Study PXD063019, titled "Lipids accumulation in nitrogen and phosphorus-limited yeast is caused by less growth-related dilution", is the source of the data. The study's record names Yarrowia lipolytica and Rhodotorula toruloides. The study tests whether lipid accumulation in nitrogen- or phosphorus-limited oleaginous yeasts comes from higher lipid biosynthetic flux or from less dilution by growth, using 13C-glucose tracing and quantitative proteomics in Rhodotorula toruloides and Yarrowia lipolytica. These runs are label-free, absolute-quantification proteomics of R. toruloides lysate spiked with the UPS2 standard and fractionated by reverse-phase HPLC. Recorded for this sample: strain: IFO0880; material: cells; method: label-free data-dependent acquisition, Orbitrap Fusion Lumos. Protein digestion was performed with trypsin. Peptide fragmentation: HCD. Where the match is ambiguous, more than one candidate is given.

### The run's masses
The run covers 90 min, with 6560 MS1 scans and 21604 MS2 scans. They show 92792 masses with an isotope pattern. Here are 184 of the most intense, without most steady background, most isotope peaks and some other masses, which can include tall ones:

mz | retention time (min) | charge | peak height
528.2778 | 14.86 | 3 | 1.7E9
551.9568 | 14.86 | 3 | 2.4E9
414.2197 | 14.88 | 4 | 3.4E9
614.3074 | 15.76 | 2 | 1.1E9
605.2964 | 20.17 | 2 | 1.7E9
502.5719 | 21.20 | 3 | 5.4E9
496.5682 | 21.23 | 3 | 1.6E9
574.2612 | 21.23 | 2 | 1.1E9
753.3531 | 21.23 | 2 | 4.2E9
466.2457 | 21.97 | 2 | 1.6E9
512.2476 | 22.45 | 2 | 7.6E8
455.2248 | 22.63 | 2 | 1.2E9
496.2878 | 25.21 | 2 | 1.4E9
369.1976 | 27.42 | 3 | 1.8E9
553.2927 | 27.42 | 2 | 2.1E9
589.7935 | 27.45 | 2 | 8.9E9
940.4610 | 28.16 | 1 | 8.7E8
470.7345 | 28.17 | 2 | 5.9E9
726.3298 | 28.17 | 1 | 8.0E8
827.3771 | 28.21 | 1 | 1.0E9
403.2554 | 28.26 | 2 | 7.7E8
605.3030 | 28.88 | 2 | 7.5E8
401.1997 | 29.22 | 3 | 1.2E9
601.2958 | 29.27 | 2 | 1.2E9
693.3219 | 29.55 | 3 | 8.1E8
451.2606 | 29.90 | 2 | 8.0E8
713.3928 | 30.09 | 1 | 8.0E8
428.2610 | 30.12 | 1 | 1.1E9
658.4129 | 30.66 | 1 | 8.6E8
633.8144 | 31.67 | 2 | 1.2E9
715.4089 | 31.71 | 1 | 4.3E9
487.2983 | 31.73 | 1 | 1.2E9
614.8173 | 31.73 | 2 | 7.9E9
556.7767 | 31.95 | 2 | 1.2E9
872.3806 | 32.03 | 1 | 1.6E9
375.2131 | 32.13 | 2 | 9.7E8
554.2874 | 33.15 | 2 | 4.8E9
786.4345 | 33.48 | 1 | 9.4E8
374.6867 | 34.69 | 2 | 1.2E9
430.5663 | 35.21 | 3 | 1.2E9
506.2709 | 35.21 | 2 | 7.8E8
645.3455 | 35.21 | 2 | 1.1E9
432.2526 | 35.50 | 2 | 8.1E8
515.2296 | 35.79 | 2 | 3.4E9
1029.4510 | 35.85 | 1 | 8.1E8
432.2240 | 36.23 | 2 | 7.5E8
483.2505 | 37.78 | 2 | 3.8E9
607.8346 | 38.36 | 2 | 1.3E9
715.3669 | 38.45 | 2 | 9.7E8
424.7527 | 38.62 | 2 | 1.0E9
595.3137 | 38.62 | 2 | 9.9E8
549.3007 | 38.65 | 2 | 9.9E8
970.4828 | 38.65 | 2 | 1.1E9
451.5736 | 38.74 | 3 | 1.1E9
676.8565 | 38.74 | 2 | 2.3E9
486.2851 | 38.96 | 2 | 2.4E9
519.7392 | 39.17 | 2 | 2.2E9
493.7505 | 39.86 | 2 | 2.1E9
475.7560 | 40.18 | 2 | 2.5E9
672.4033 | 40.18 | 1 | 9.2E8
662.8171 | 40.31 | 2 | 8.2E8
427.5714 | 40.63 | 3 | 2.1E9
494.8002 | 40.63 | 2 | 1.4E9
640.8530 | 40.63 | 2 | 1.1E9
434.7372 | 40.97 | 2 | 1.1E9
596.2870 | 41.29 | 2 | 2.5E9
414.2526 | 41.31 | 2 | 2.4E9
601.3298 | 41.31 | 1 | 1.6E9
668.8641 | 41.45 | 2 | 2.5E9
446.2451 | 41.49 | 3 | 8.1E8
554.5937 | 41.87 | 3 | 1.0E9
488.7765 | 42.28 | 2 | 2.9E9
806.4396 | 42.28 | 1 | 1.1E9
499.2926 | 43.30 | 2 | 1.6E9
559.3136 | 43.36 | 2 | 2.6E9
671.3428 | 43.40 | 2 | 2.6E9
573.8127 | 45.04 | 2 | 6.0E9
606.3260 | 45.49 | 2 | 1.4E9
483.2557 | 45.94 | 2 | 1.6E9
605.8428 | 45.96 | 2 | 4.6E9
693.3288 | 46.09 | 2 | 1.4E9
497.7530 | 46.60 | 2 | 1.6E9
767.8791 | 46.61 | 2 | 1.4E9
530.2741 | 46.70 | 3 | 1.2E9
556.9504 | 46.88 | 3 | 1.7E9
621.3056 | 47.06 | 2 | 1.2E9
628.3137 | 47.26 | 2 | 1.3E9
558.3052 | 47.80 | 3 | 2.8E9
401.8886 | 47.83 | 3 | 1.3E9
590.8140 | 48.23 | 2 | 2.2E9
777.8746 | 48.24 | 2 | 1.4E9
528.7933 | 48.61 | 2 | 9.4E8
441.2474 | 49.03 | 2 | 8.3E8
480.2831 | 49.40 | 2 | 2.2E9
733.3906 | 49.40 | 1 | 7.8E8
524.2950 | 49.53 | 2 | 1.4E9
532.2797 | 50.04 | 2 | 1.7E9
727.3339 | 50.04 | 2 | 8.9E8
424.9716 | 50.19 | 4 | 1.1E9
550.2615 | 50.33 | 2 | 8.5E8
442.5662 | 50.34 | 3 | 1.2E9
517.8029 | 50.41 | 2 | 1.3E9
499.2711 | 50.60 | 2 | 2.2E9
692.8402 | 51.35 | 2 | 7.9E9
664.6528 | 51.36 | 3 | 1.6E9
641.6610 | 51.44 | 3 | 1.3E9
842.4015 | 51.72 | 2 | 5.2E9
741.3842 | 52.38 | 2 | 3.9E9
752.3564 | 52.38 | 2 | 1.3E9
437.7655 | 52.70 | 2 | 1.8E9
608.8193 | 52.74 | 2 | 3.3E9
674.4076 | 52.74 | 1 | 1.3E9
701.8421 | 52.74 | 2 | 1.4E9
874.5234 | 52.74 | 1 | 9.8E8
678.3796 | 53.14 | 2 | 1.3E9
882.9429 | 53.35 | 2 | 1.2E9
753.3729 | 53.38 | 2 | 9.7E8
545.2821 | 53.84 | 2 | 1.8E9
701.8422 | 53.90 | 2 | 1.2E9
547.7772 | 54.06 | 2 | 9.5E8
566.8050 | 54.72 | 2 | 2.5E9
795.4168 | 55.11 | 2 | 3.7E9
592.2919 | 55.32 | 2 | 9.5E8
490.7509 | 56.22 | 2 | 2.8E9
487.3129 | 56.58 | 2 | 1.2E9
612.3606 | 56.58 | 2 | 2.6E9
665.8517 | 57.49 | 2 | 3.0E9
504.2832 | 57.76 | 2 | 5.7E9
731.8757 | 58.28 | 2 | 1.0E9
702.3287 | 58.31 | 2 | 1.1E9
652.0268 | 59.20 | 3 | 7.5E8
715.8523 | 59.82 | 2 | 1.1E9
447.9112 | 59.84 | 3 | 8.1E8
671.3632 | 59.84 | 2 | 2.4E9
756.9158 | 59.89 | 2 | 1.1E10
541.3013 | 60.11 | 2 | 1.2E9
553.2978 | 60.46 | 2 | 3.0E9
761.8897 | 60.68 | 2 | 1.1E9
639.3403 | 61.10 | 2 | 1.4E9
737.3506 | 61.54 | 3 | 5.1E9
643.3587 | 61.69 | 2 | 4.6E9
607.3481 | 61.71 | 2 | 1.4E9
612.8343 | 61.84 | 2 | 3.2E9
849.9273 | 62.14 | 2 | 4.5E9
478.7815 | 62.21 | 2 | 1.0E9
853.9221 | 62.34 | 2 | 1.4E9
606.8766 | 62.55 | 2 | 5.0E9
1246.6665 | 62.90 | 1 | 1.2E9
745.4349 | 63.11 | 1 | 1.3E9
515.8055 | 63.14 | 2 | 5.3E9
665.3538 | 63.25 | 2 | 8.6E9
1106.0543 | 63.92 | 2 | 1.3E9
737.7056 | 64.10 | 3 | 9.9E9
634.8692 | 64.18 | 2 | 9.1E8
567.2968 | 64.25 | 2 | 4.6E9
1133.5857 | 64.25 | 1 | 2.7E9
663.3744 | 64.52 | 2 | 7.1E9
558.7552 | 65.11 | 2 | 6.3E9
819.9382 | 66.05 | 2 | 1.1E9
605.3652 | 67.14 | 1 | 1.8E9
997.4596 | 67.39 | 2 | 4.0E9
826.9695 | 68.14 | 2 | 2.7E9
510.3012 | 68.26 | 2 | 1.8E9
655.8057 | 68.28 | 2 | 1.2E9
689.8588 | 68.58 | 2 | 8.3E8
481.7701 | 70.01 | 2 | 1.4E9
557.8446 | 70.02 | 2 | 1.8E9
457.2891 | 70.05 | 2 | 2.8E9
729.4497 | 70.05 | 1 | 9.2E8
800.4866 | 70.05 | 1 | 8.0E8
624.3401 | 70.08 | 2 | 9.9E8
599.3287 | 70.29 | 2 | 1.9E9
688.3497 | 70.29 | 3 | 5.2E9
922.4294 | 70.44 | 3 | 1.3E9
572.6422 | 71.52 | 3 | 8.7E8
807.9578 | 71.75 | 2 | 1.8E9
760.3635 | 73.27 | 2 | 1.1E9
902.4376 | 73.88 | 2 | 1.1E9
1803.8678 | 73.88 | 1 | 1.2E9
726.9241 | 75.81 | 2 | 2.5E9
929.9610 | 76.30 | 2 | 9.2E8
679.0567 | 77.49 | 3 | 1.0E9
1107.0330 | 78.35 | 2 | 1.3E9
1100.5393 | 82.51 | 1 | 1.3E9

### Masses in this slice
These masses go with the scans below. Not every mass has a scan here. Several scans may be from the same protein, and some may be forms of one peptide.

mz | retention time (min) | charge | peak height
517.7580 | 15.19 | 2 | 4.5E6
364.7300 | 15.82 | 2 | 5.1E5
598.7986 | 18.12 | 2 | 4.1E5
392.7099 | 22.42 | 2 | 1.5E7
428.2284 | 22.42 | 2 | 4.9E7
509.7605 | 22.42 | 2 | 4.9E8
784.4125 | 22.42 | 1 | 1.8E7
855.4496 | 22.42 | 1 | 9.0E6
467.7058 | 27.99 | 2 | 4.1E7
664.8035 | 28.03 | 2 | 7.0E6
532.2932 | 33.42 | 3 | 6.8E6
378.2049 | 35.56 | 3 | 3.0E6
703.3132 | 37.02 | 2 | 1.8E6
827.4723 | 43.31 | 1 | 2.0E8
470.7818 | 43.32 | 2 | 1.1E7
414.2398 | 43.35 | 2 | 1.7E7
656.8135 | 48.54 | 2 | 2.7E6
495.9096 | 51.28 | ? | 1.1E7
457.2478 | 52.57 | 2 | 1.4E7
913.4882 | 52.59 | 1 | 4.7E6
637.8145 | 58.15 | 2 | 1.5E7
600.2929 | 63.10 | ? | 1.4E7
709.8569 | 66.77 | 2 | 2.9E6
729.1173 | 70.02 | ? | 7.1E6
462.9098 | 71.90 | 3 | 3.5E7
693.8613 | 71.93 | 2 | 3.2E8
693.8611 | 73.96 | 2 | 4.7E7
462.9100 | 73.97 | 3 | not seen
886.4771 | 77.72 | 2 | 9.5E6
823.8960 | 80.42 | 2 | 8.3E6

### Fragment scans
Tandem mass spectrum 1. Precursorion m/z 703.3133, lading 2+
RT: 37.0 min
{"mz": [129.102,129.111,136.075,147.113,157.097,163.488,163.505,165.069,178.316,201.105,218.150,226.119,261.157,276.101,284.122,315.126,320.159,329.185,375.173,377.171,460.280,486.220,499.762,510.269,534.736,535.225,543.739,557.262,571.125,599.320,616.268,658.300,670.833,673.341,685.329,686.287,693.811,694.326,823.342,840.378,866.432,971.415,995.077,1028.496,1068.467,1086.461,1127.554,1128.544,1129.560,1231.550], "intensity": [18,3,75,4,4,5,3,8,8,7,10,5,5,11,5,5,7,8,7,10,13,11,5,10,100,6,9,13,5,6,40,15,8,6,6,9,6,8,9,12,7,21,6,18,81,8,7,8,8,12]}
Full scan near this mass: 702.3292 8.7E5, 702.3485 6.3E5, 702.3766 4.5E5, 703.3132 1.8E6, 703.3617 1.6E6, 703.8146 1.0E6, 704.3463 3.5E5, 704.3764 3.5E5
Hits: no confident match

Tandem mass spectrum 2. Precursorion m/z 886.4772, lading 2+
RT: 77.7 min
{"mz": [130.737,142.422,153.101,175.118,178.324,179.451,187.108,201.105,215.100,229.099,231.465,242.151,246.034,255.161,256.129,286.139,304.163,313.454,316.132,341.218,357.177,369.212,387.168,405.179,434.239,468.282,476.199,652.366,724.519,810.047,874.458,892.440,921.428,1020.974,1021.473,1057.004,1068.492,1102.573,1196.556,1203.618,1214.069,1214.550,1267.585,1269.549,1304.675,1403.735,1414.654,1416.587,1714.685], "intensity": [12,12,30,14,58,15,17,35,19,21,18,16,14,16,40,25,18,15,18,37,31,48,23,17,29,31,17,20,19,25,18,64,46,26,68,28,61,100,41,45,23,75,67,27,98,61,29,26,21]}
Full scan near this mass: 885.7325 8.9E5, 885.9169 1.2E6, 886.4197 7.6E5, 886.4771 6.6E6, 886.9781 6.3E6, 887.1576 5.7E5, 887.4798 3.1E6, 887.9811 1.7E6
Hits:
1. PSAIVTTPIPFEDGLSK, probability 90%
Protein: Succinate--CoA ligase [ADP-forming] subunit beta, mitochondrial (FGENESH: predicted gene_8.240, A0A0K3CFM7)
Ions assigned: b3 256.129, internal DGL 286.139, a4 341.218, b4 369.212, b5 468.282, b7-H2O 652.366, y8 892.440, y10 1102.573, y11 1203.618, y12 1304.675, y13 1403.735

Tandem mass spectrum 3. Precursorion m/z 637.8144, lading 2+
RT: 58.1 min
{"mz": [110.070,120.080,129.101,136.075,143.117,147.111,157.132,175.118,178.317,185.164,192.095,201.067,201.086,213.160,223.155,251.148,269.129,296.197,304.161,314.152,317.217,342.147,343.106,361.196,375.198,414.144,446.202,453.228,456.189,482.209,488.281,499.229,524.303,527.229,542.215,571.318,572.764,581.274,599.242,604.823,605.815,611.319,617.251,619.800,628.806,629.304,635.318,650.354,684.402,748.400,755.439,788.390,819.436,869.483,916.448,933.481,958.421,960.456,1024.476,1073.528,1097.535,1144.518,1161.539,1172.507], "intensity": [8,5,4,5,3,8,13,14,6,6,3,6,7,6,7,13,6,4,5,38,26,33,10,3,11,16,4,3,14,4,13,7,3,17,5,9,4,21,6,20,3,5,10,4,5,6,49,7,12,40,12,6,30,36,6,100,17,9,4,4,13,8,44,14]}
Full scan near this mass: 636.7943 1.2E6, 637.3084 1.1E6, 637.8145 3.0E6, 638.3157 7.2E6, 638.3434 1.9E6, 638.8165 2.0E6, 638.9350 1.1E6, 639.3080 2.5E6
Hits:
1. IC(nem)NAIM(ox)LAER, probability 99%
Protein: Succinate--CoA ligase [ADP-forming] subunit beta, mitochondrial (FGENESH: predicted gene_8.240, A0A0K3CFM7)
Ions assigned: y1 175.118, internal AE 201.086, y2 304.161, a2 314.152, b2 342.147, internal C(nem)N 343.106, y3 375.198, internal C(nem)NA 414.144, b3 456.189, y4 488.281, a4 499.229, b4 527.229, y5-CH4SO 571.318, y9-NH3^2 572.764, y9^2 581.274, prec-CH4SO^2 605.815, prec-H2O^2 628.806, prec-NH3^2 629.304, y5 635.318, y6-CH4SO 684.402, y6 748.400, y7-CH4SO 755.439, y7 819.436, y8-CH4SO 869.483, y8-NH3 916.448, y8 933.481, y9-CH4SO 1097.535, y9-NH3 1144.518, y9 1161.539

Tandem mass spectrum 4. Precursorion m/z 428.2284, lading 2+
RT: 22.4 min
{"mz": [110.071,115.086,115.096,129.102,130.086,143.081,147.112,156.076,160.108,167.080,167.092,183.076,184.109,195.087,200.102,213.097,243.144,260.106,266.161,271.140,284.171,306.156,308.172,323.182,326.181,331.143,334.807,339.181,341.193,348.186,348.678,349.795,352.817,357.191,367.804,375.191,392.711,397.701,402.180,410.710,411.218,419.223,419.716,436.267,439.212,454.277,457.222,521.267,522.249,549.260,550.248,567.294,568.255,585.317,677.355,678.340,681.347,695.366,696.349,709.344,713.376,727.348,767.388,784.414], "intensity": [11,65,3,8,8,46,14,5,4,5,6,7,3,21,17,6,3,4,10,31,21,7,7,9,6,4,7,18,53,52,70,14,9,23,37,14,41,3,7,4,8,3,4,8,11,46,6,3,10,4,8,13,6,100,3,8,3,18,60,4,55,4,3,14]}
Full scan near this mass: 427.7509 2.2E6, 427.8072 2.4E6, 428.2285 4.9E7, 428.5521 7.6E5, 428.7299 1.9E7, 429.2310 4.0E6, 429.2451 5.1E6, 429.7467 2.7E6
Hits:
1. AAQMIGHK, probability 99%
Protein: Succinate--CoA ligase [ADP-forming] subunit beta, mitochondrial (FGENESH: predicted gene_8.240, A0A0K3CFM7)
Ions assigned: Imm-H 110.071, a2 115.086, y1-H2O 129.102, y1-NH3 130.086, b2 143.081, y1 147.112, internal GH-CO 167.092, internal GH 195.087, internal AQ 200.102, a3 243.144, internal QM 260.106, y2-H2O 266.161, b3 271.140, y2 284.171, internal IGH 308.172, y3-H2O 323.182, internal AQM 331.143, y3 341.193, y6-NH3^2 348.678, y6^2 357.191, y7^2 392.711, b4 402.180, prec-H2O^2 419.223, prec-NH3^2 419.716, y4-H2O 436.267, internal MIGH 439.212, y4 454.277, y5 585.317, a7 681.347, y6-NH3 696.349, b7 709.344, y6 713.376, y7-NH3 767.388, y7 784.414

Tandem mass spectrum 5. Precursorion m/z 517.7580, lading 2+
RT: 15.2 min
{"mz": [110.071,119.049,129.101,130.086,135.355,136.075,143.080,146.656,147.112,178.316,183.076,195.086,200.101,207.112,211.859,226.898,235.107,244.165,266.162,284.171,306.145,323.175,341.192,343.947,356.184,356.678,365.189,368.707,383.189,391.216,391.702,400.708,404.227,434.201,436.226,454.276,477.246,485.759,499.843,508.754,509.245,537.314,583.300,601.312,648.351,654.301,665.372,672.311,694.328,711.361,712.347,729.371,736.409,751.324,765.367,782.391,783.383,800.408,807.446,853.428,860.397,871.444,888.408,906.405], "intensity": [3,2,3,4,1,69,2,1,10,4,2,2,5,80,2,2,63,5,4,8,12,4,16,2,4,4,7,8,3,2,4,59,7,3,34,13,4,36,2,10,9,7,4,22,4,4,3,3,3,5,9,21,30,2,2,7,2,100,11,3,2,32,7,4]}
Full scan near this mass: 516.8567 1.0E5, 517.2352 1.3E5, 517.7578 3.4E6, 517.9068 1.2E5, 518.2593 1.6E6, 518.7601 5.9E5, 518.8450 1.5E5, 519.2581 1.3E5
Relative to scan 4, this peptide measures about 179.06 Da heavier. Shared peaks include scan 4's y1, y2, y3 and y4. Moved by the same mass: that scan's b7 to 888.408 (b8 here).
Hits:
1. YAAQM(ox)IGHK, probability 99%
Protein: Succinate--CoA ligase [ADP-forming] subunit beta, mitochondrial (FGENESH: predicted gene_8.240, A0A0K3CFM7)
Ions assigned: Imm-H 110.071, y1-H2O 129.101, y1-NH3 130.086, Imm-Y 136.075, internal AA 143.080, y1 147.112, internal GH 195.086, internal AQ 200.101, a2 207.112, b2 235.107, y2-H2O 266.162, y2 284.171, b3 306.145, y3 341.192, y6-NH3^2 356.678, y6^2 365.189, y7-CH4SO^2 368.707, y7^2 400.708, y8-CH4SO^2 404.227, b4 434.201, y8^2 436.226, y4 454.276, prec-CH4SO^2 485.759, prec-H2O^2 508.754, prec-NH3^2 509.245, y5-CH4SO 537.314, y5 601.312, y6-CH4SO 665.372, b6 694.328, y6-NH3 712.347, y6 729.371, y7-CH4SO 736.409, y7-NH3 783.383, y7 800.408, y8-CH4SO 807.446, y8 871.444, b8 888.408

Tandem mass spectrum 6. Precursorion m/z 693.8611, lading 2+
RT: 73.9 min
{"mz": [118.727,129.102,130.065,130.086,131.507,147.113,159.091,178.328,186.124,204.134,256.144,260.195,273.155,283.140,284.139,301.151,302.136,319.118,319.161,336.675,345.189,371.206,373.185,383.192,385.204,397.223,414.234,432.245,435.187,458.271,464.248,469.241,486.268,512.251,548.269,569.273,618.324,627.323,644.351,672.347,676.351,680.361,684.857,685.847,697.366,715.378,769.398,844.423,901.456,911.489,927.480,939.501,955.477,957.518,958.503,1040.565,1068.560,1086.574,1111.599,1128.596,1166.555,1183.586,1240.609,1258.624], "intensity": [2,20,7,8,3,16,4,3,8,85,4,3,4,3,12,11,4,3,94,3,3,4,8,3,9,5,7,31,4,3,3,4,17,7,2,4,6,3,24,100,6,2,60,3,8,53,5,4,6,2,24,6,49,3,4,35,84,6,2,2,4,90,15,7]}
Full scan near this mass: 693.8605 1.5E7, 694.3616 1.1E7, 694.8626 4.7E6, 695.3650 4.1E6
Hits:
1. RSELWPWLDGK, probability 99%
Protein: 3-isopropylmalate dehydratase (RHTO0S_05e03884g, A0A061B0H7)
Ions assigned: y1-H2O 129.102, y1-NH3 130.086, y1 147.113, Imm-W 159.091, y2-H2O 186.124, y2 204.134, internal WP-CO 256.144, internal WP 284.139, y3-H2O 301.151, y3-NH3 302.136, y3 319.161, b5^2 336.675, a3 345.189, b3 373.185, b6^2 385.204, internal LWP 397.223, y4-H2O 414.234, y4 432.245, a4 458.271, b4-NH3 469.241, b4 486.268, internal PWLD 512.251, internal PWLDG 569.273, y5 618.324, a5 644.351, b5 672.347, prec-H2O^2 684.857, y6-H2O 697.366, y6 715.378, b6 769.398, y7 901.456, a7 927.480, b7 955.477, a8 1040.565, b8 1068.560, b9-NH3 1166.555, b9 1183.586, b10 1240.609

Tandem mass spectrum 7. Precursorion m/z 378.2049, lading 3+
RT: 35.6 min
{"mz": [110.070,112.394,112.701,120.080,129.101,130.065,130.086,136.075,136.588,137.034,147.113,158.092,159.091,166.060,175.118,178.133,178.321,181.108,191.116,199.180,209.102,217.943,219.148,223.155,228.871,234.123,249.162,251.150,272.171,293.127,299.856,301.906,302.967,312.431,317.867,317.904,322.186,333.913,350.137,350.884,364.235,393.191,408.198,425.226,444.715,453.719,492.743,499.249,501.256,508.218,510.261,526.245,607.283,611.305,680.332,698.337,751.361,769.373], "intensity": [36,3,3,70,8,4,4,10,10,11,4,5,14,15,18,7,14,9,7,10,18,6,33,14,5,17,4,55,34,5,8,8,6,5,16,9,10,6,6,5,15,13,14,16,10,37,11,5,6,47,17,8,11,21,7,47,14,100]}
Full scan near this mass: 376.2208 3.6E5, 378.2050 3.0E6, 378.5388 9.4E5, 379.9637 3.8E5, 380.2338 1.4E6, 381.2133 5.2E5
Hits:
1. ILHASWH(ox)PR, probability 75%
Protein: Protein phosphatase PP2A regulatory subunit B (Rt10032_c03g1552, A0A511KC36), if the peptide is right
Ions assigned: Imm-H 110.070, y2^2 136.588, y1-NH3 158.092, Imm-W 159.091, y1 175.118, internal HA-CO 181.108, a2 199.180, internal HA 209.102, internal LH-CO 223.155, internal LH 251.150, y2 272.171, internal LHA 322.186, b3 364.235, y3-NH3 408.198, y3 425.226, y7-H2O^2 444.715, y7^2 453.719, y8-H2O^2 501.256, y8^2 510.261, y4 611.305, y5-H2O 680.332, y5 698.337, y6-H2O 751.361, y6 769.373

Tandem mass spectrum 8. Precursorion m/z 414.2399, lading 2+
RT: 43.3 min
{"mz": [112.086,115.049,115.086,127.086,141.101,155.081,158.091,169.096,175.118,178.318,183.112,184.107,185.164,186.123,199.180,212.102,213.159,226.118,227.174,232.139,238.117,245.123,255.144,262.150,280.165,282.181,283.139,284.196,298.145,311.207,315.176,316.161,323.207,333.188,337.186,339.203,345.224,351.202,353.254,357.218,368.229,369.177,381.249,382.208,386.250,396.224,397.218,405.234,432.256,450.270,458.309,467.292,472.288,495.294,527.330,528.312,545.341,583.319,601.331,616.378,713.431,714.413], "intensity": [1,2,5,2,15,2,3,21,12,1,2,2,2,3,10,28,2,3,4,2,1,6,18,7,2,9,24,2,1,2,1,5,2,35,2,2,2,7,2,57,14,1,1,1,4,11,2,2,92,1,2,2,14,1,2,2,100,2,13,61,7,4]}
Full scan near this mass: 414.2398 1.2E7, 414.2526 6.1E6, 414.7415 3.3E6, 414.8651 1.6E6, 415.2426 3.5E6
Hits:
1. GGPALVASR, probability 99%
Protein: Succinate--CoA ligase [ADP-forming] subunit beta, mitochondrial (FGENESH: predicted gene_8.240, A0A0K3CFM7)
Ions assigned: Imm-R-NH3 112.086, b2 115.049, internal GP-CO 127.086, internal PA-CO 141.101, internal GP 155.081, y1-NH3 158.091, internal PA 169.096, y1 175.118, a3 184.107, internal LV-CO 185.164, b3 212.102, internal LV 213.159, internal GPA 226.118, y2-NH3 245.123, a4 255.144, y2 262.150, internal PAL 282.181, b4 283.139, internal ALV 284.196, y3-H2O 315.176, y3-NH3 316.161, y3 333.188, internal GPAL 339.203, y7^2 357.218, a5 368.229, internal PALV 381.249, b5 396.224, prec-H2O^2 405.234, y4 432.256, b6 495.294, y5-H2O 527.330, y5-NH3 528.312, y5 545.341, y6 616.378, y7 713.431

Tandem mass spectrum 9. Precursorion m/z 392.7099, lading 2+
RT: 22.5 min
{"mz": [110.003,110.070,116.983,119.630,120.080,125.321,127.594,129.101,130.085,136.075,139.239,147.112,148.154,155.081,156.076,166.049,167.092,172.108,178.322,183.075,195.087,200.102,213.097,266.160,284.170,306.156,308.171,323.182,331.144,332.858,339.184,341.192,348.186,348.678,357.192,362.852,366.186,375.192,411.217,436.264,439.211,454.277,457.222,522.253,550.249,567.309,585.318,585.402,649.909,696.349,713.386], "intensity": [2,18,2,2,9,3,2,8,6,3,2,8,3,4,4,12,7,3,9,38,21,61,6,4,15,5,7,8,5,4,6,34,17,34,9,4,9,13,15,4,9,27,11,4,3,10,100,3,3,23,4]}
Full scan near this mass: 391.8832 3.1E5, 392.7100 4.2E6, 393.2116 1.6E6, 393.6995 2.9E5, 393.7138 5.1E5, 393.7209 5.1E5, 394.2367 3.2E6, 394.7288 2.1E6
Against scan 4, this peptide measures about 71.04 Da lighter. The two peak together, so the shorter may have broken off the longer in the ion source. The peaks in common include that scan's y1, y2, y3, y4, y5, y6 and y6^2. Moved by the same mass: that scan's b3 to 200.102 (b2 here), b4 to 331.144 (b3 here).
Hits:
1. AQMIGHK, probability 99%
Protein: Succinate--CoA ligase [ADP-forming] subunit beta, mitochondrial (FGENESH: predicted gene_8.240, A0A0K3CFM7)
Ions assigned: Imm-H 110.070, y1-H2O 129.101, y1-NH3 130.085, y1 147.112, internal GH-CO 167.092, a2 172.108, b2-NH3 183.075, internal GH 195.087, b2 200.102, y2-H2O 266.160, y2 284.170, internal IGH 308.171, y3-H2O 323.182, b3 331.144, y3 341.192, y6-NH3^2 348.678, y6^2 357.192, y4-H2O 436.264, internal MIGH 439.211, y4 454.277, y5 585.318, y6-NH3 696.349, y6 713.386

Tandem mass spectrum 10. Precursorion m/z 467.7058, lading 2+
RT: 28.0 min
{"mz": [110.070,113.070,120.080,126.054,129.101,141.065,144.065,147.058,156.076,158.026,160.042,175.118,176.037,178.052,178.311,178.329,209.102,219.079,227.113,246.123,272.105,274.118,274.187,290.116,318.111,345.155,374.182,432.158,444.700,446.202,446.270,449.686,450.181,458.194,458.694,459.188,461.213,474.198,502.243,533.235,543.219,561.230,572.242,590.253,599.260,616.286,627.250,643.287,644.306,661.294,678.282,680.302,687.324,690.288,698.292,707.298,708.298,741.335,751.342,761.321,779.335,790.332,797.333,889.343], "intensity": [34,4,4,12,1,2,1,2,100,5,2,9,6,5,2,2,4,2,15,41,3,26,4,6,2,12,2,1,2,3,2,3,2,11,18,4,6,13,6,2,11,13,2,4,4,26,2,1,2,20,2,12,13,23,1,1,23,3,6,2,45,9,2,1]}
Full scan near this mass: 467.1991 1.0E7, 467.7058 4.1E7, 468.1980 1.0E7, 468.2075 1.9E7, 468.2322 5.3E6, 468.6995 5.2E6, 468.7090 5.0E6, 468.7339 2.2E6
Hits: unknown

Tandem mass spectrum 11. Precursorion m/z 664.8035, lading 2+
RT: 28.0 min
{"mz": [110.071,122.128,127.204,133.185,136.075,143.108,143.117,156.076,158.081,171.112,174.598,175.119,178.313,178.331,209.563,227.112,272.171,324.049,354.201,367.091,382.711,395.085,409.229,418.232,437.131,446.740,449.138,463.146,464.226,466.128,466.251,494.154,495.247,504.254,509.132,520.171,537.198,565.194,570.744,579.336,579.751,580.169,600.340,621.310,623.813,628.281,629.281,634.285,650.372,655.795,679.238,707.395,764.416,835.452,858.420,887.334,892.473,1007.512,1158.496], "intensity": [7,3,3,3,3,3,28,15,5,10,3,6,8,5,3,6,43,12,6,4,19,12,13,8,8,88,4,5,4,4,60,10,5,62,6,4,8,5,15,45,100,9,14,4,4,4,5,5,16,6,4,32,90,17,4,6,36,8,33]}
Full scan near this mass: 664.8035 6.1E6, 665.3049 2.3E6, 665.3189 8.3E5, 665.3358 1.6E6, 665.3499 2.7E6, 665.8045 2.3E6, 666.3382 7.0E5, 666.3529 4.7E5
Hits:
1. AVC(triox)DGAGGALGHPR, probability 90%
Protein: Zinc finger CHCC-type domain-containing protein (AAT19DRAFT_12543, A0A2T0AGK6)
Ions assigned: Imm-H 110.071, a2 143.117, b2 171.112, y1 175.119, y2 272.171, internal C(triox)DG 324.049, y7^2 354.201, y8^2 382.711, internal C(triox)DGA 395.085, y3 409.229, y9^2 418.232, b4 437.131, y10^2 446.740, y4 466.251, b5 494.154, y11-H2O^2 495.247, y11^2 504.254, a6 537.198, b6 565.194, y12-H2O^2 570.744, y5 579.336, y12^2 579.751, y13^2 629.281, y6 650.372, prec-H2O^2 655.795, b8 679.238, y7 707.395, y8 764.416, y9 835.452, y10 892.473, y12 1158.496

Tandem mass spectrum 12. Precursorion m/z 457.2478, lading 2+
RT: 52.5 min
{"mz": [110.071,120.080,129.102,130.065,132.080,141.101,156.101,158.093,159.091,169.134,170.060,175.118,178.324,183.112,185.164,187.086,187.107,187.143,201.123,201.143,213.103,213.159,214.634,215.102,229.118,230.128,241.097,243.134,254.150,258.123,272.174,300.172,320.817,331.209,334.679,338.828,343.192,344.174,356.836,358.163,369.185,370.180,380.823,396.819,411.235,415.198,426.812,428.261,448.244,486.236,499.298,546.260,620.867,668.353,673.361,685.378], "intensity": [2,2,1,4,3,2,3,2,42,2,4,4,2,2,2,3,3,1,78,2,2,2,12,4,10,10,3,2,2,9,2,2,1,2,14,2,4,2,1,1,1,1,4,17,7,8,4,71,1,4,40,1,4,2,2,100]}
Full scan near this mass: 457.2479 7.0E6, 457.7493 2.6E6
Hits:
1. DIWAPGVR, probability 98%
Protein: RHTO0S05e07360g1_1 (RHTO0S_05e07360g, A0A061AT84)
Ions assigned: y1-NH3 158.093, Imm-W 159.091, y1 175.118, a2 201.123, y4^2 214.634, b2 229.118, internal WA-CO 230.128, internal PGV 254.150, internal WA 258.123, internal IW-CO 272.174, internal IW 300.172, y3 331.209, y6-NH3^2 334.679, y6^2 343.192, y4-NH3 411.235, b3 415.198, y4 428.261, prec-H2O^2 448.244, b4 486.236, y5 499.298, y6-NH3 668.353, y6 685.378

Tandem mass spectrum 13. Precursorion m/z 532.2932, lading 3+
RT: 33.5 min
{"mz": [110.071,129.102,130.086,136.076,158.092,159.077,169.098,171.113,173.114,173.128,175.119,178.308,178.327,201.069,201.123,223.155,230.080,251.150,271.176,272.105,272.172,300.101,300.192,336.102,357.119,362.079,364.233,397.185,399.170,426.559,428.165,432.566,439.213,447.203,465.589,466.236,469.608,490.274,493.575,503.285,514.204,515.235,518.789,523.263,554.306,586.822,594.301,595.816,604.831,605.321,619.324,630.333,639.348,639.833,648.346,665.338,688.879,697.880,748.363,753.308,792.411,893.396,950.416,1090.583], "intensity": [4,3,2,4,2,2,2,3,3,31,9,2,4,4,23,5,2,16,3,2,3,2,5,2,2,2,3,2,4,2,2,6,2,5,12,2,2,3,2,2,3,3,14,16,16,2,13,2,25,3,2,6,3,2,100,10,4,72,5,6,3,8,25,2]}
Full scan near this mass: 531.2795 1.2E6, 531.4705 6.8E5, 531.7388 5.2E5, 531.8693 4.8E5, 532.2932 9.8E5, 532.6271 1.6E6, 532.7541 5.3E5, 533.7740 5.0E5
Hits:
1. SLVSTAGHDSIRPVR, probability 99%
Protein: Coronin (FGENESH: predicted gene_3.247, A0A0K3CBL6)
Ions assigned: Imm-H 110.071, y1-NH3 158.092, a2 173.128, y1 175.119, b2 201.123, b3 300.192, y6^2 364.233, y12^3 432.566, y13^3 465.589, y8^2 490.274, y14^3 503.285, y9^2 518.789, y10^2 554.306, y11^2 604.831, y12-NH3^2 639.833, y12^2 648.346, y13-H2O^2 688.879, y13^2 697.880, y10-NH3 1090.583

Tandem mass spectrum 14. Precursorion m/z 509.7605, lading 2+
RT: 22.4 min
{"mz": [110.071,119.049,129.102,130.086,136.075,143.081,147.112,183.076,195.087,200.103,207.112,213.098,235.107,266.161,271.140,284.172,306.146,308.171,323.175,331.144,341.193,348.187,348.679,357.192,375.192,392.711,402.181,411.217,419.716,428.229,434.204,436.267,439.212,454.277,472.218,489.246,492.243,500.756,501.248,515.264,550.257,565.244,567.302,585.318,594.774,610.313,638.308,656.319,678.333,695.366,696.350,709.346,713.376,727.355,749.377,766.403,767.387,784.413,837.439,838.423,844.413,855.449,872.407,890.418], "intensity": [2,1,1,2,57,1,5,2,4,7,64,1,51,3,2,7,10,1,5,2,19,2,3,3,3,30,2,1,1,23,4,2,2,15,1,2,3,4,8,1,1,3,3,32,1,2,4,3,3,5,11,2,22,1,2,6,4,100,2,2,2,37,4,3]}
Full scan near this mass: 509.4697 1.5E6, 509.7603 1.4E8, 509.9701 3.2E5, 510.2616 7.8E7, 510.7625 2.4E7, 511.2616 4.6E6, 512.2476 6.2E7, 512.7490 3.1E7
Against scan 5, this peptide measures about 16.00 Da lighter. Recurring here: that scan's b2, b3, b4, y1, y2, y3 and y4. Moved by the same mass, divided by the ion's charge: that scan's b6 to 678.333, b8 to 872.407, y5 to 585.318, y6 to 713.376, y6^2 to 357.192.
Hits:
1. YAAQMIGHK, probability 99%
Protein: Succinate--CoA ligase [ADP-forming] subunit beta, mitochondrial (FGENESH: predicted gene_8.240, A0A0K3CFM7)
Ions assigned: Imm-H 110.071, y1-H2O 129.102, y1-NH3 130.086, Imm-Y 136.075, internal AA 143.081, y1 147.112, internal GH 195.087, internal AQ 200.103, a2 207.112, b2 235.107, y2-H2O 266.161, internal AAQ 271.140, y2 284.172, b3 306.146, internal IGH 308.171, internal AQM 331.144, y3 341.193, y6-NH3^2 348.679, y6^2 357.192, y7^2 392.711, internal AAQM 402.181, y8-NH3^2 419.716, y8^2 428.229, b4 434.204, y4-H2O 436.267, internal MIGH 439.212, y4 454.277, prec-H2O^2 500.756, prec-NH3^2 501.248, b5 565.244, y5 585.318, b6 678.333, y6-NH3 696.350, y6 713.376, y7-NH3 767.387, y7 784.413, y8-NH3 838.423, a8 844.413, y8 855.449, b8 872.407

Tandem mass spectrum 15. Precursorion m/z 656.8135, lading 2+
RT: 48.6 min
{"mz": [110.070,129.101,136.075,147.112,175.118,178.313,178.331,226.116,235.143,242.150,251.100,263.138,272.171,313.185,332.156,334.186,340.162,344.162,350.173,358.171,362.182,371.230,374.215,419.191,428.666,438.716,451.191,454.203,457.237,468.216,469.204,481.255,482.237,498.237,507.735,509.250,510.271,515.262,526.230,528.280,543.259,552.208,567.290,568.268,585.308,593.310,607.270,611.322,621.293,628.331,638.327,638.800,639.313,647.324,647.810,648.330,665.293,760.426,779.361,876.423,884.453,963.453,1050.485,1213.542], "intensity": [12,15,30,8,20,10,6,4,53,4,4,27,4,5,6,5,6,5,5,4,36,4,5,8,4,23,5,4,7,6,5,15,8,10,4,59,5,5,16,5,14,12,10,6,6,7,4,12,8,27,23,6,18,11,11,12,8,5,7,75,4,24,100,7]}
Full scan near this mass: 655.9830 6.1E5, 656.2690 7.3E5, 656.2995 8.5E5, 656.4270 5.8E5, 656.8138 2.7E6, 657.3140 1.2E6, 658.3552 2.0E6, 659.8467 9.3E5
Hits:
1. VYSSPMSELSGR, probability 99%
Protein: BY PROTMAP: gi|472585203|gb|EMS22769.1| transcriptional activator Myb [Rhodosporidium toruloides NP11] gi|647400030|emb|CDR45123.1| RHTO0S10e05248g1_1 [Rhodosporidium toruloides] (FGENESH: predicted gene_6.187, A0A0K3CCE1)
Ions assigned: Imm-Y 136.075, y1 175.118, a2 235.143, internal YS 251.100, b2 263.138, b3-H2O 332.156, b3 350.173, b4-H2O 419.191, y8^2 438.716, y9^2 482.237, y11^2 607.270, prec-H2O^2 647.810, y6 648.330, b6 665.293, y7 779.361, y8 876.423, y9 963.453, y10 1050.485, y11 1213.542

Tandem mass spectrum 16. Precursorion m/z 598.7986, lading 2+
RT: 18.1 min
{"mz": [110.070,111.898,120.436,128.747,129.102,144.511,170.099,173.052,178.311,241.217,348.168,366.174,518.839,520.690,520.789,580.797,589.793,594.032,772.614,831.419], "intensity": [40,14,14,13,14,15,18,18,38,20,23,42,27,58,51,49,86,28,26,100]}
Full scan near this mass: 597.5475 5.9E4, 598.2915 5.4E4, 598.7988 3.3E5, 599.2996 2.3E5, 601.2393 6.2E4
Hits: unknown

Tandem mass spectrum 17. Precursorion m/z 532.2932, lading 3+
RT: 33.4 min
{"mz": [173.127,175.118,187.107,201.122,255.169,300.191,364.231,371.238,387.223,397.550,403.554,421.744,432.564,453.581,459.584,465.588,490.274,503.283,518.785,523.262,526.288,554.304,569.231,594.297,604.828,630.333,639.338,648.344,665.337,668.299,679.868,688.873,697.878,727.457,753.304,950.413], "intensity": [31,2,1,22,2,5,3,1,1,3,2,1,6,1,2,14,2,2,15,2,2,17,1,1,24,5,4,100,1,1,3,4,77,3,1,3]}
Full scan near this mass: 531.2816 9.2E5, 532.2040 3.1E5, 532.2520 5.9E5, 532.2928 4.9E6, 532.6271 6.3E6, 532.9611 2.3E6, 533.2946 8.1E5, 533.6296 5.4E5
The same precursor as scan 13 and at about the same time. Shared peaks include that scan's y9^2, y10^2, y11^2, y12^2, y12^3, y13^2, y13^3 and y14^3.
Hits:
1. SLVSTAGHDSIRPVR, probability 99%
Protein: Coronin (FGENESH: predicted gene_3.247, A0A0K3CBL6)
Ions assigned: a2 173.127, y1 175.118, internal VS 187.107, b2 201.122, b3 300.191, y6^2 364.231, y3 371.238, b4 387.223, y7^2 421.744, y12^3 432.564, y13^3 465.588, y8^2 490.274, y14^3 503.283, y9^2 518.785, prec-H2O^3 526.288, y10^2 554.304, y11^2 604.828, y12-H2O^2 639.338, y12^2 648.344, y13-H2O^2 688.873, y13^2 697.878, y6 727.457

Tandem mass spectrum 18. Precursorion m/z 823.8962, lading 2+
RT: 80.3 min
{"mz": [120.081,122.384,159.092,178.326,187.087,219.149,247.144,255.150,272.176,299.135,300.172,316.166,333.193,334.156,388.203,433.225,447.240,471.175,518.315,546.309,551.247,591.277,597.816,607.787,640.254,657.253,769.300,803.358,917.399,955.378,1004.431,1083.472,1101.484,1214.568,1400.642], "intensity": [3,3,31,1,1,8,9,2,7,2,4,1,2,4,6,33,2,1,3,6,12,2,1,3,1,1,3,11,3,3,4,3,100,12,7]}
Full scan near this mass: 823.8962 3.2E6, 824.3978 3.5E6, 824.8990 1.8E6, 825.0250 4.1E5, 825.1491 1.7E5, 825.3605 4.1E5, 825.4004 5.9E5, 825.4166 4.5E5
Hits:
1. VFWLPSNPDEEWK, probability 99%
Protein: Coronin (FGENESH: predicted gene_3.247, A0A0K3CBL6)
Ions assigned: Imm-F 120.081, Imm-W 159.092, a2 219.149, b2 247.144, internal WL-CO 272.176, internal PSN 299.135, internal WL 300.172, y2-NH3 316.166, y2 333.193, internal FW 334.156, b3 433.225, internal FWL 447.240, internal PDEE 471.175, a4 518.315, b4 546.309, y9^2 551.247, y4 591.277, y10^2 607.787, internal PSNPDE 640.254, internal PDEEW 657.253, y6 803.358, y7 917.399, y8 1004.431, y9-H2O 1083.472, y9 1101.484, y10 1214.568, y11 1400.642

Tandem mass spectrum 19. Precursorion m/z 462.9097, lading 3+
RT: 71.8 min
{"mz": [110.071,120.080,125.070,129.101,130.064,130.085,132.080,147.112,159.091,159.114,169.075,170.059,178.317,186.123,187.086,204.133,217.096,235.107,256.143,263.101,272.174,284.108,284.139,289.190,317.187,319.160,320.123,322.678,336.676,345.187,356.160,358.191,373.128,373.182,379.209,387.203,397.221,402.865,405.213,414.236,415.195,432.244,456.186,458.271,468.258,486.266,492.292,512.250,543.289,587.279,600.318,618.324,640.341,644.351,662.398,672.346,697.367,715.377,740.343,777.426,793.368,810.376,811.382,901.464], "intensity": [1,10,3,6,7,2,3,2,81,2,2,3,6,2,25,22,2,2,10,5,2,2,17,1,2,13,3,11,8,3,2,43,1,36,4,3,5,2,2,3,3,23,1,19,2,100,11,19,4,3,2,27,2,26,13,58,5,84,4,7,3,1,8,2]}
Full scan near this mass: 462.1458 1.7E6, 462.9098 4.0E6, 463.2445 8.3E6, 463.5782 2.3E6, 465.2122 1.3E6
The same neutral mass as scan 6, in a different charge state, but 2 min earlier. Recurring here: that scan's b5, b5^2, y1, y2, y3, y4, y5 and y6.
Hits:
1. RSELWPWLDGK, probability 99%
Protein: 3-isopropylmalate dehydratase (RHTO0S_05e03884g, A0A061B0H7)
Ions assigned: y1-H2O 129.101, y1-NH3 130.085, y1 147.112, Imm-W 159.091, y2-H2O 186.123, y2 204.133, internal WP-CO 256.143, internal WP 284.139, y3 319.160, b5^2 336.676, a3 345.187, y6^2 358.191, b3 373.182, internal LWP 397.221, y4-H2O 414.236, internal WLD 415.195, y4 432.244, a4 458.271, b4-H2O 468.258, b4 486.266, internal PWLD 512.250, y5-H2O 600.318, y5 618.324, a5 644.351, b5 672.346, y6-H2O 697.367, y6 715.377
Further peaks fit a co-eluting peptide: FDGILFGR (2+), giving b2 263.101, b3 320.123, y3 379.209, y4 492.292, y6 662.398, y7 777.426

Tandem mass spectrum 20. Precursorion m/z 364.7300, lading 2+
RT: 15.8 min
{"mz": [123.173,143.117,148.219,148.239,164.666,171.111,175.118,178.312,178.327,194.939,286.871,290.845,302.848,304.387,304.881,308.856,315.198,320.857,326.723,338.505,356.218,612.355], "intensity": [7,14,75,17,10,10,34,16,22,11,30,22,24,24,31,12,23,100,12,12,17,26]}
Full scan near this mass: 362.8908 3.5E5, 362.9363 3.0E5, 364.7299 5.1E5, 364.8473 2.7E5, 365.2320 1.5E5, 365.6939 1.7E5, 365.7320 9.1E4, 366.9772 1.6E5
Hits: no reliable match

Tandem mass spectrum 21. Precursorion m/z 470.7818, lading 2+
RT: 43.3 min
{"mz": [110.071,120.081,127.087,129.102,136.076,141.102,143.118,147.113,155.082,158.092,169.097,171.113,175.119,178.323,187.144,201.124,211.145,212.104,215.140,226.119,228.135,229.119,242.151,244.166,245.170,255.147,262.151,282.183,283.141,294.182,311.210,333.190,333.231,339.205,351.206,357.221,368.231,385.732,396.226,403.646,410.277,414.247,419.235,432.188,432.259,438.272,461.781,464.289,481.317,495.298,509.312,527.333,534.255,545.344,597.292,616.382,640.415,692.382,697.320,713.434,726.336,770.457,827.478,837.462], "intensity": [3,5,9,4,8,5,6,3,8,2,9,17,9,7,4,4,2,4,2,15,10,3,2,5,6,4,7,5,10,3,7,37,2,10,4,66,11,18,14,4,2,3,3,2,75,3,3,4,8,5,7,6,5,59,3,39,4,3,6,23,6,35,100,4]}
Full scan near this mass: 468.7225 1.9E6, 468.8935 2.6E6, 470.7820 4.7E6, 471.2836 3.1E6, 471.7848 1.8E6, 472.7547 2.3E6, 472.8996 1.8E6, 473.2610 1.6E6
Compared with scan 8, this peptide measures about 113.08 Da heavier. The two peak together, so the shorter may have broken off the longer in the ion source. The peaks in common include scan 8's y1, y2, y3, y4, y5, y6, y7 and y7^2. Shifted by that mass: scan 8's b2 to 228.135 (b3 here), b4 to 396.226 (b5 here), b5 to 509.312 (b6 here).
Hits:
1. LGGPALVASR, probability 99%
Protein: Succinate--CoA ligase [ADP-forming] subunit beta, mitochondrial (FGENESH: predicted gene_8.240, A0A0K3CFM7)
Ions assigned: internal GP-CO 127.087, internal PA-CO 141.102, a2 143.118, internal GP 155.082, y1-NH3 158.092, internal PA 169.097, b2 171.113, y1 175.119, internal GGP 212.104, internal GPA 226.119, b3 228.135, y2 262.151, internal PAL 282.183, internal GGPA 283.141, y3 333.190, internal GPAL 339.205, y7^2 357.221, a5 368.231, y8^2 385.732, b5 396.226, y9^2 414.247, y4 432.259, prec-H2O^2 461.781, a6 481.317, b6 509.312, y5-H2O 527.333, y5 545.344, y6 616.382, y7 713.434, y8 770.457, y9 827.478

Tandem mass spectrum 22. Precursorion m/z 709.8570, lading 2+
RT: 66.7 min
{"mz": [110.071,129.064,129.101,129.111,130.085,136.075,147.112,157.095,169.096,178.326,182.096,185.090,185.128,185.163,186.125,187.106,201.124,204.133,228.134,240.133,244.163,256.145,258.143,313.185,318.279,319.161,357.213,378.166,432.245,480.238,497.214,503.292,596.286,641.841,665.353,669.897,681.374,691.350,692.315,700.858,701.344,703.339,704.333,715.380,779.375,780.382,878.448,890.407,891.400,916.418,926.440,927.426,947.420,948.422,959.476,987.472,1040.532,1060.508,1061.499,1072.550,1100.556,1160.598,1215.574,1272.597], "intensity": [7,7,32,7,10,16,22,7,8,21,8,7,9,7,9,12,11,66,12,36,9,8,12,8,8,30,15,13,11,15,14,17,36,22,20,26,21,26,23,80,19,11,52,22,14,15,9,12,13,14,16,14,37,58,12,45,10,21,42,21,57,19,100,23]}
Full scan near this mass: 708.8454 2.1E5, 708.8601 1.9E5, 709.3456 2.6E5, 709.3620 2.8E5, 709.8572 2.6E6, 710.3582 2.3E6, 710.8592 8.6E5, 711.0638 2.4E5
Against scan 6, this peptide measures about 31.99 Da heavier. Shared peaks include scan 6's y1, y2, y3, y4 and y6. Shifted by that mass: that scan's b5 to 704.333, b7 to 987.472, b8 to 1100.556, b9 to 1215.574, b10 to 1272.597.
Hits:
1. RSELW(diox)PWLDGK, probability 85%
Protein: 3-isopropylmalate dehydratase (RHTO0S_05e03884g, A0A061B0H7)
Ions assigned: y1-H2O 129.101, y1-NH3 130.085, y1 147.112, y2-H2O 186.125, y2-NH3 187.106, y2 204.133, y3 319.161, y4 432.245, prec-H2O^2 700.858, prec-NH3^2 701.344, b5 704.333, y6 715.380, y7-NH3 916.418, a7 959.476, b7 987.472, a8 1072.550, b8 1100.556, b9 1215.574, b10 1272.597

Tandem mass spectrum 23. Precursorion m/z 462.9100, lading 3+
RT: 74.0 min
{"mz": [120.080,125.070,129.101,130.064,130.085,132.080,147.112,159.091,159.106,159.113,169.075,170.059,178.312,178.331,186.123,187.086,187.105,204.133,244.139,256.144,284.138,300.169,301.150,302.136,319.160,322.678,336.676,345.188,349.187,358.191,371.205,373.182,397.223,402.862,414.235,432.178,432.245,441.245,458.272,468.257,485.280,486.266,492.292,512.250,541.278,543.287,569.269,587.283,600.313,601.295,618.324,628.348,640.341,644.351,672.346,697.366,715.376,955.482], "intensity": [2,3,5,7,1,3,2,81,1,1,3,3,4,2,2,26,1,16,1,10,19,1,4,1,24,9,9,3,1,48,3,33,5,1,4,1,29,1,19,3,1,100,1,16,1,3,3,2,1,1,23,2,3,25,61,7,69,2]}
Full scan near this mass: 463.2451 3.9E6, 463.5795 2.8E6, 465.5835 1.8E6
Same neutral mass as scan 6, at another charge and at about the same time. Shared peaks include scan 6's b5^2, b7, y1, y2, y3, y4, y5 and y6.
Hits:
1. RSELWPWLDGK, probability 99%
Protein: 3-isopropylmalate dehydratase (RHTO0S_05e03884g, A0A061B0H7)
Ions assigned: y1-H2O 129.101, y1-NH3 130.085, y1 147.112, Imm-W 159.091, y2-H2O 186.123, y2-NH3 187.105, y2 204.133, b2 244.139, internal WP-CO 256.144, internal WP 284.138, internal LW 300.169, y3-H2O 301.150, y3-NH3 302.136, y3 319.160, b5^2 336.676, a3 345.188, y6-H2O^2 349.187, y6^2 358.191, b3 373.182, internal LWP 397.223, y4-H2O 414.235, y4 432.245, a4 458.272, b4-H2O 468.257, b4 486.266, internal PWLD 512.250, internal PWLDG 569.269, y5-H2O 600.313, y5-NH3 601.295, y5 618.324, a5 644.351, b5 672.346, y6-H2O 697.366, y6 715.376, b7 955.482

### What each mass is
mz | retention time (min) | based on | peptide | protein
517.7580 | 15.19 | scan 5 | YAAQM(ox)IGHK | Succinate--CoA ligase [ADP-forming] subunit beta, mitochondrial (A0A0K3CFM7)
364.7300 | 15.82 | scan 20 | unknown | -
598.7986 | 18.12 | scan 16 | unknown | -
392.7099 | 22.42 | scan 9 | AQMIGHK | Succinate--CoA ligase [ADP-forming] subunit beta, mitochondrial (A0A0K3CFM7)
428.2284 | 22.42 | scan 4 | AAQMIGHK | Succinate--CoA ligase [ADP-forming] subunit beta, mitochondrial (A0A0K3CFM7)
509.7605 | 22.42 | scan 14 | YAAQMIGHK | Succinate--CoA ligase [ADP-forming] subunit beta, mitochondrial (A0A0K3CFM7)
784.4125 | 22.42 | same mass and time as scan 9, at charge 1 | AQMIGHK | Succinate--CoA ligase [ADP-forming] subunit beta, mitochondrial (A0A0K3CFM7)
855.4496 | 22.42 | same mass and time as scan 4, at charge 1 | AAQMIGHK | Succinate--CoA ligase [ADP-forming] subunit beta, mitochondrial (A0A0K3CFM7)
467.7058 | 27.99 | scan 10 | unknown | -
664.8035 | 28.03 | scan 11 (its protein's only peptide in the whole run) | AVC(triox)DGAGGALGHPR | Zinc finger CHCC-type domain-containing protein (A0A2T0AGK6) (rests on one peptide)
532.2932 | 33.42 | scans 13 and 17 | SLVSTAGHDSIRPVR | Coronin (A0A0K3CBL6)
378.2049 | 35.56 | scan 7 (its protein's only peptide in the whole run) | ILHASWH(ox)PR (uncertain) | Protein phosphatase PP2A regulatory subunit B (A0A511KC36), if the peptide is right (rests on one peptide)
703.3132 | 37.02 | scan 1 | unknown | -
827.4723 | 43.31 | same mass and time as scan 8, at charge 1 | GGPALVASR | Succinate--CoA ligase [ADP-forming] subunit beta, mitochondrial (A0A0K3CFM7)
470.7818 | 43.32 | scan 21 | LGGPALVASR | Succinate--CoA ligase [ADP-forming] subunit beta, mitochondrial (A0A0K3CFM7)
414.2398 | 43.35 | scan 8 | GGPALVASR | Succinate--CoA ligase [ADP-forming] subunit beta, mitochondrial (A0A0K3CFM7)
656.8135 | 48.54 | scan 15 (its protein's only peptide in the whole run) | VYSSPMSELSGR | BY PROTMAP: gi|472585203|gb|EMS22769.1| transcriptional activator Myb [Rhodosporidium toruloides NP11] gi|647400030|emb|CDR45123.1| RHTO0S10e05248g1_1 [Rhodosporidium toruloides] (A0A0K3CCE1) (rests on one peptide)
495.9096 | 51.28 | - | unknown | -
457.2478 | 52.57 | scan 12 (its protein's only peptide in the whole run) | DIWAPGVR | RHTO0S05e07360g1_1 (A0A061AT84) (rests on one peptide)
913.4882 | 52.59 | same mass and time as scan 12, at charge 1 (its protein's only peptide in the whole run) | DIWAPGVR | RHTO0S05e07360g1_1 (A0A061AT84) (rests on one peptide)
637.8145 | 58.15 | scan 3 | IC(nem)NAIM(ox)LAER | Succinate--CoA ligase [ADP-forming] subunit beta, mitochondrial (A0A0K3CFM7)
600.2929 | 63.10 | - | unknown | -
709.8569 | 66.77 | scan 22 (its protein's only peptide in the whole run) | RSELW(diox)PWLDGK | 3-isopropylmalate dehydratase (A0A061B0H7) (rests on one peptide)
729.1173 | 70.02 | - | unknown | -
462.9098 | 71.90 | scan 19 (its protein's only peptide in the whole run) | RSELWPWLDGK | 3-isopropylmalate dehydratase (A0A061B0H7) (rests on one peptide)
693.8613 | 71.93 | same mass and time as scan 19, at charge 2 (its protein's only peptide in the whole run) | RSELWPWLDGK | 3-isopropylmalate dehydratase (A0A061B0H7) (rests on one peptide)
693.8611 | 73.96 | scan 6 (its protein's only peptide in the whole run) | RSELWPWLDGK | 3-isopropylmalate dehydratase (A0A061B0H7) (rests on one peptide)
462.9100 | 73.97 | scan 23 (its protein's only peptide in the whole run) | RSELWPWLDGK | 3-isopropylmalate dehydratase (A0A061B0H7) (rests on one peptide)
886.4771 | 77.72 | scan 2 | PSAIVTTPIPFEDGLSK | Succinate--CoA ligase [ADP-forming] subunit beta, mitochondrial (A0A0K3CFM7)
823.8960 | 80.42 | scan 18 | VFWLPSNPDEEWK | Coronin (A0A0K3CBL6)

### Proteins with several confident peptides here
- Scans 2, 3, 4, 5, 8, 9, 14 and 21: 7 peptides of Succinate--CoA ligase [ADP-forming] subunit beta, mitochondrial (FGENESH: predicted gene_8.240, A0A0K3CFM7). These scans cover residues 106-114, 126-135, 152-161 and 175-191 of its 420 residues.
- Scans 13, 17 and 18: 2 peptides of Coronin (FGENESH: predicted gene_3.247, A0A0K3CBL6). These scans cover residues 923-935 and 1033-1047 of its 1709 residues.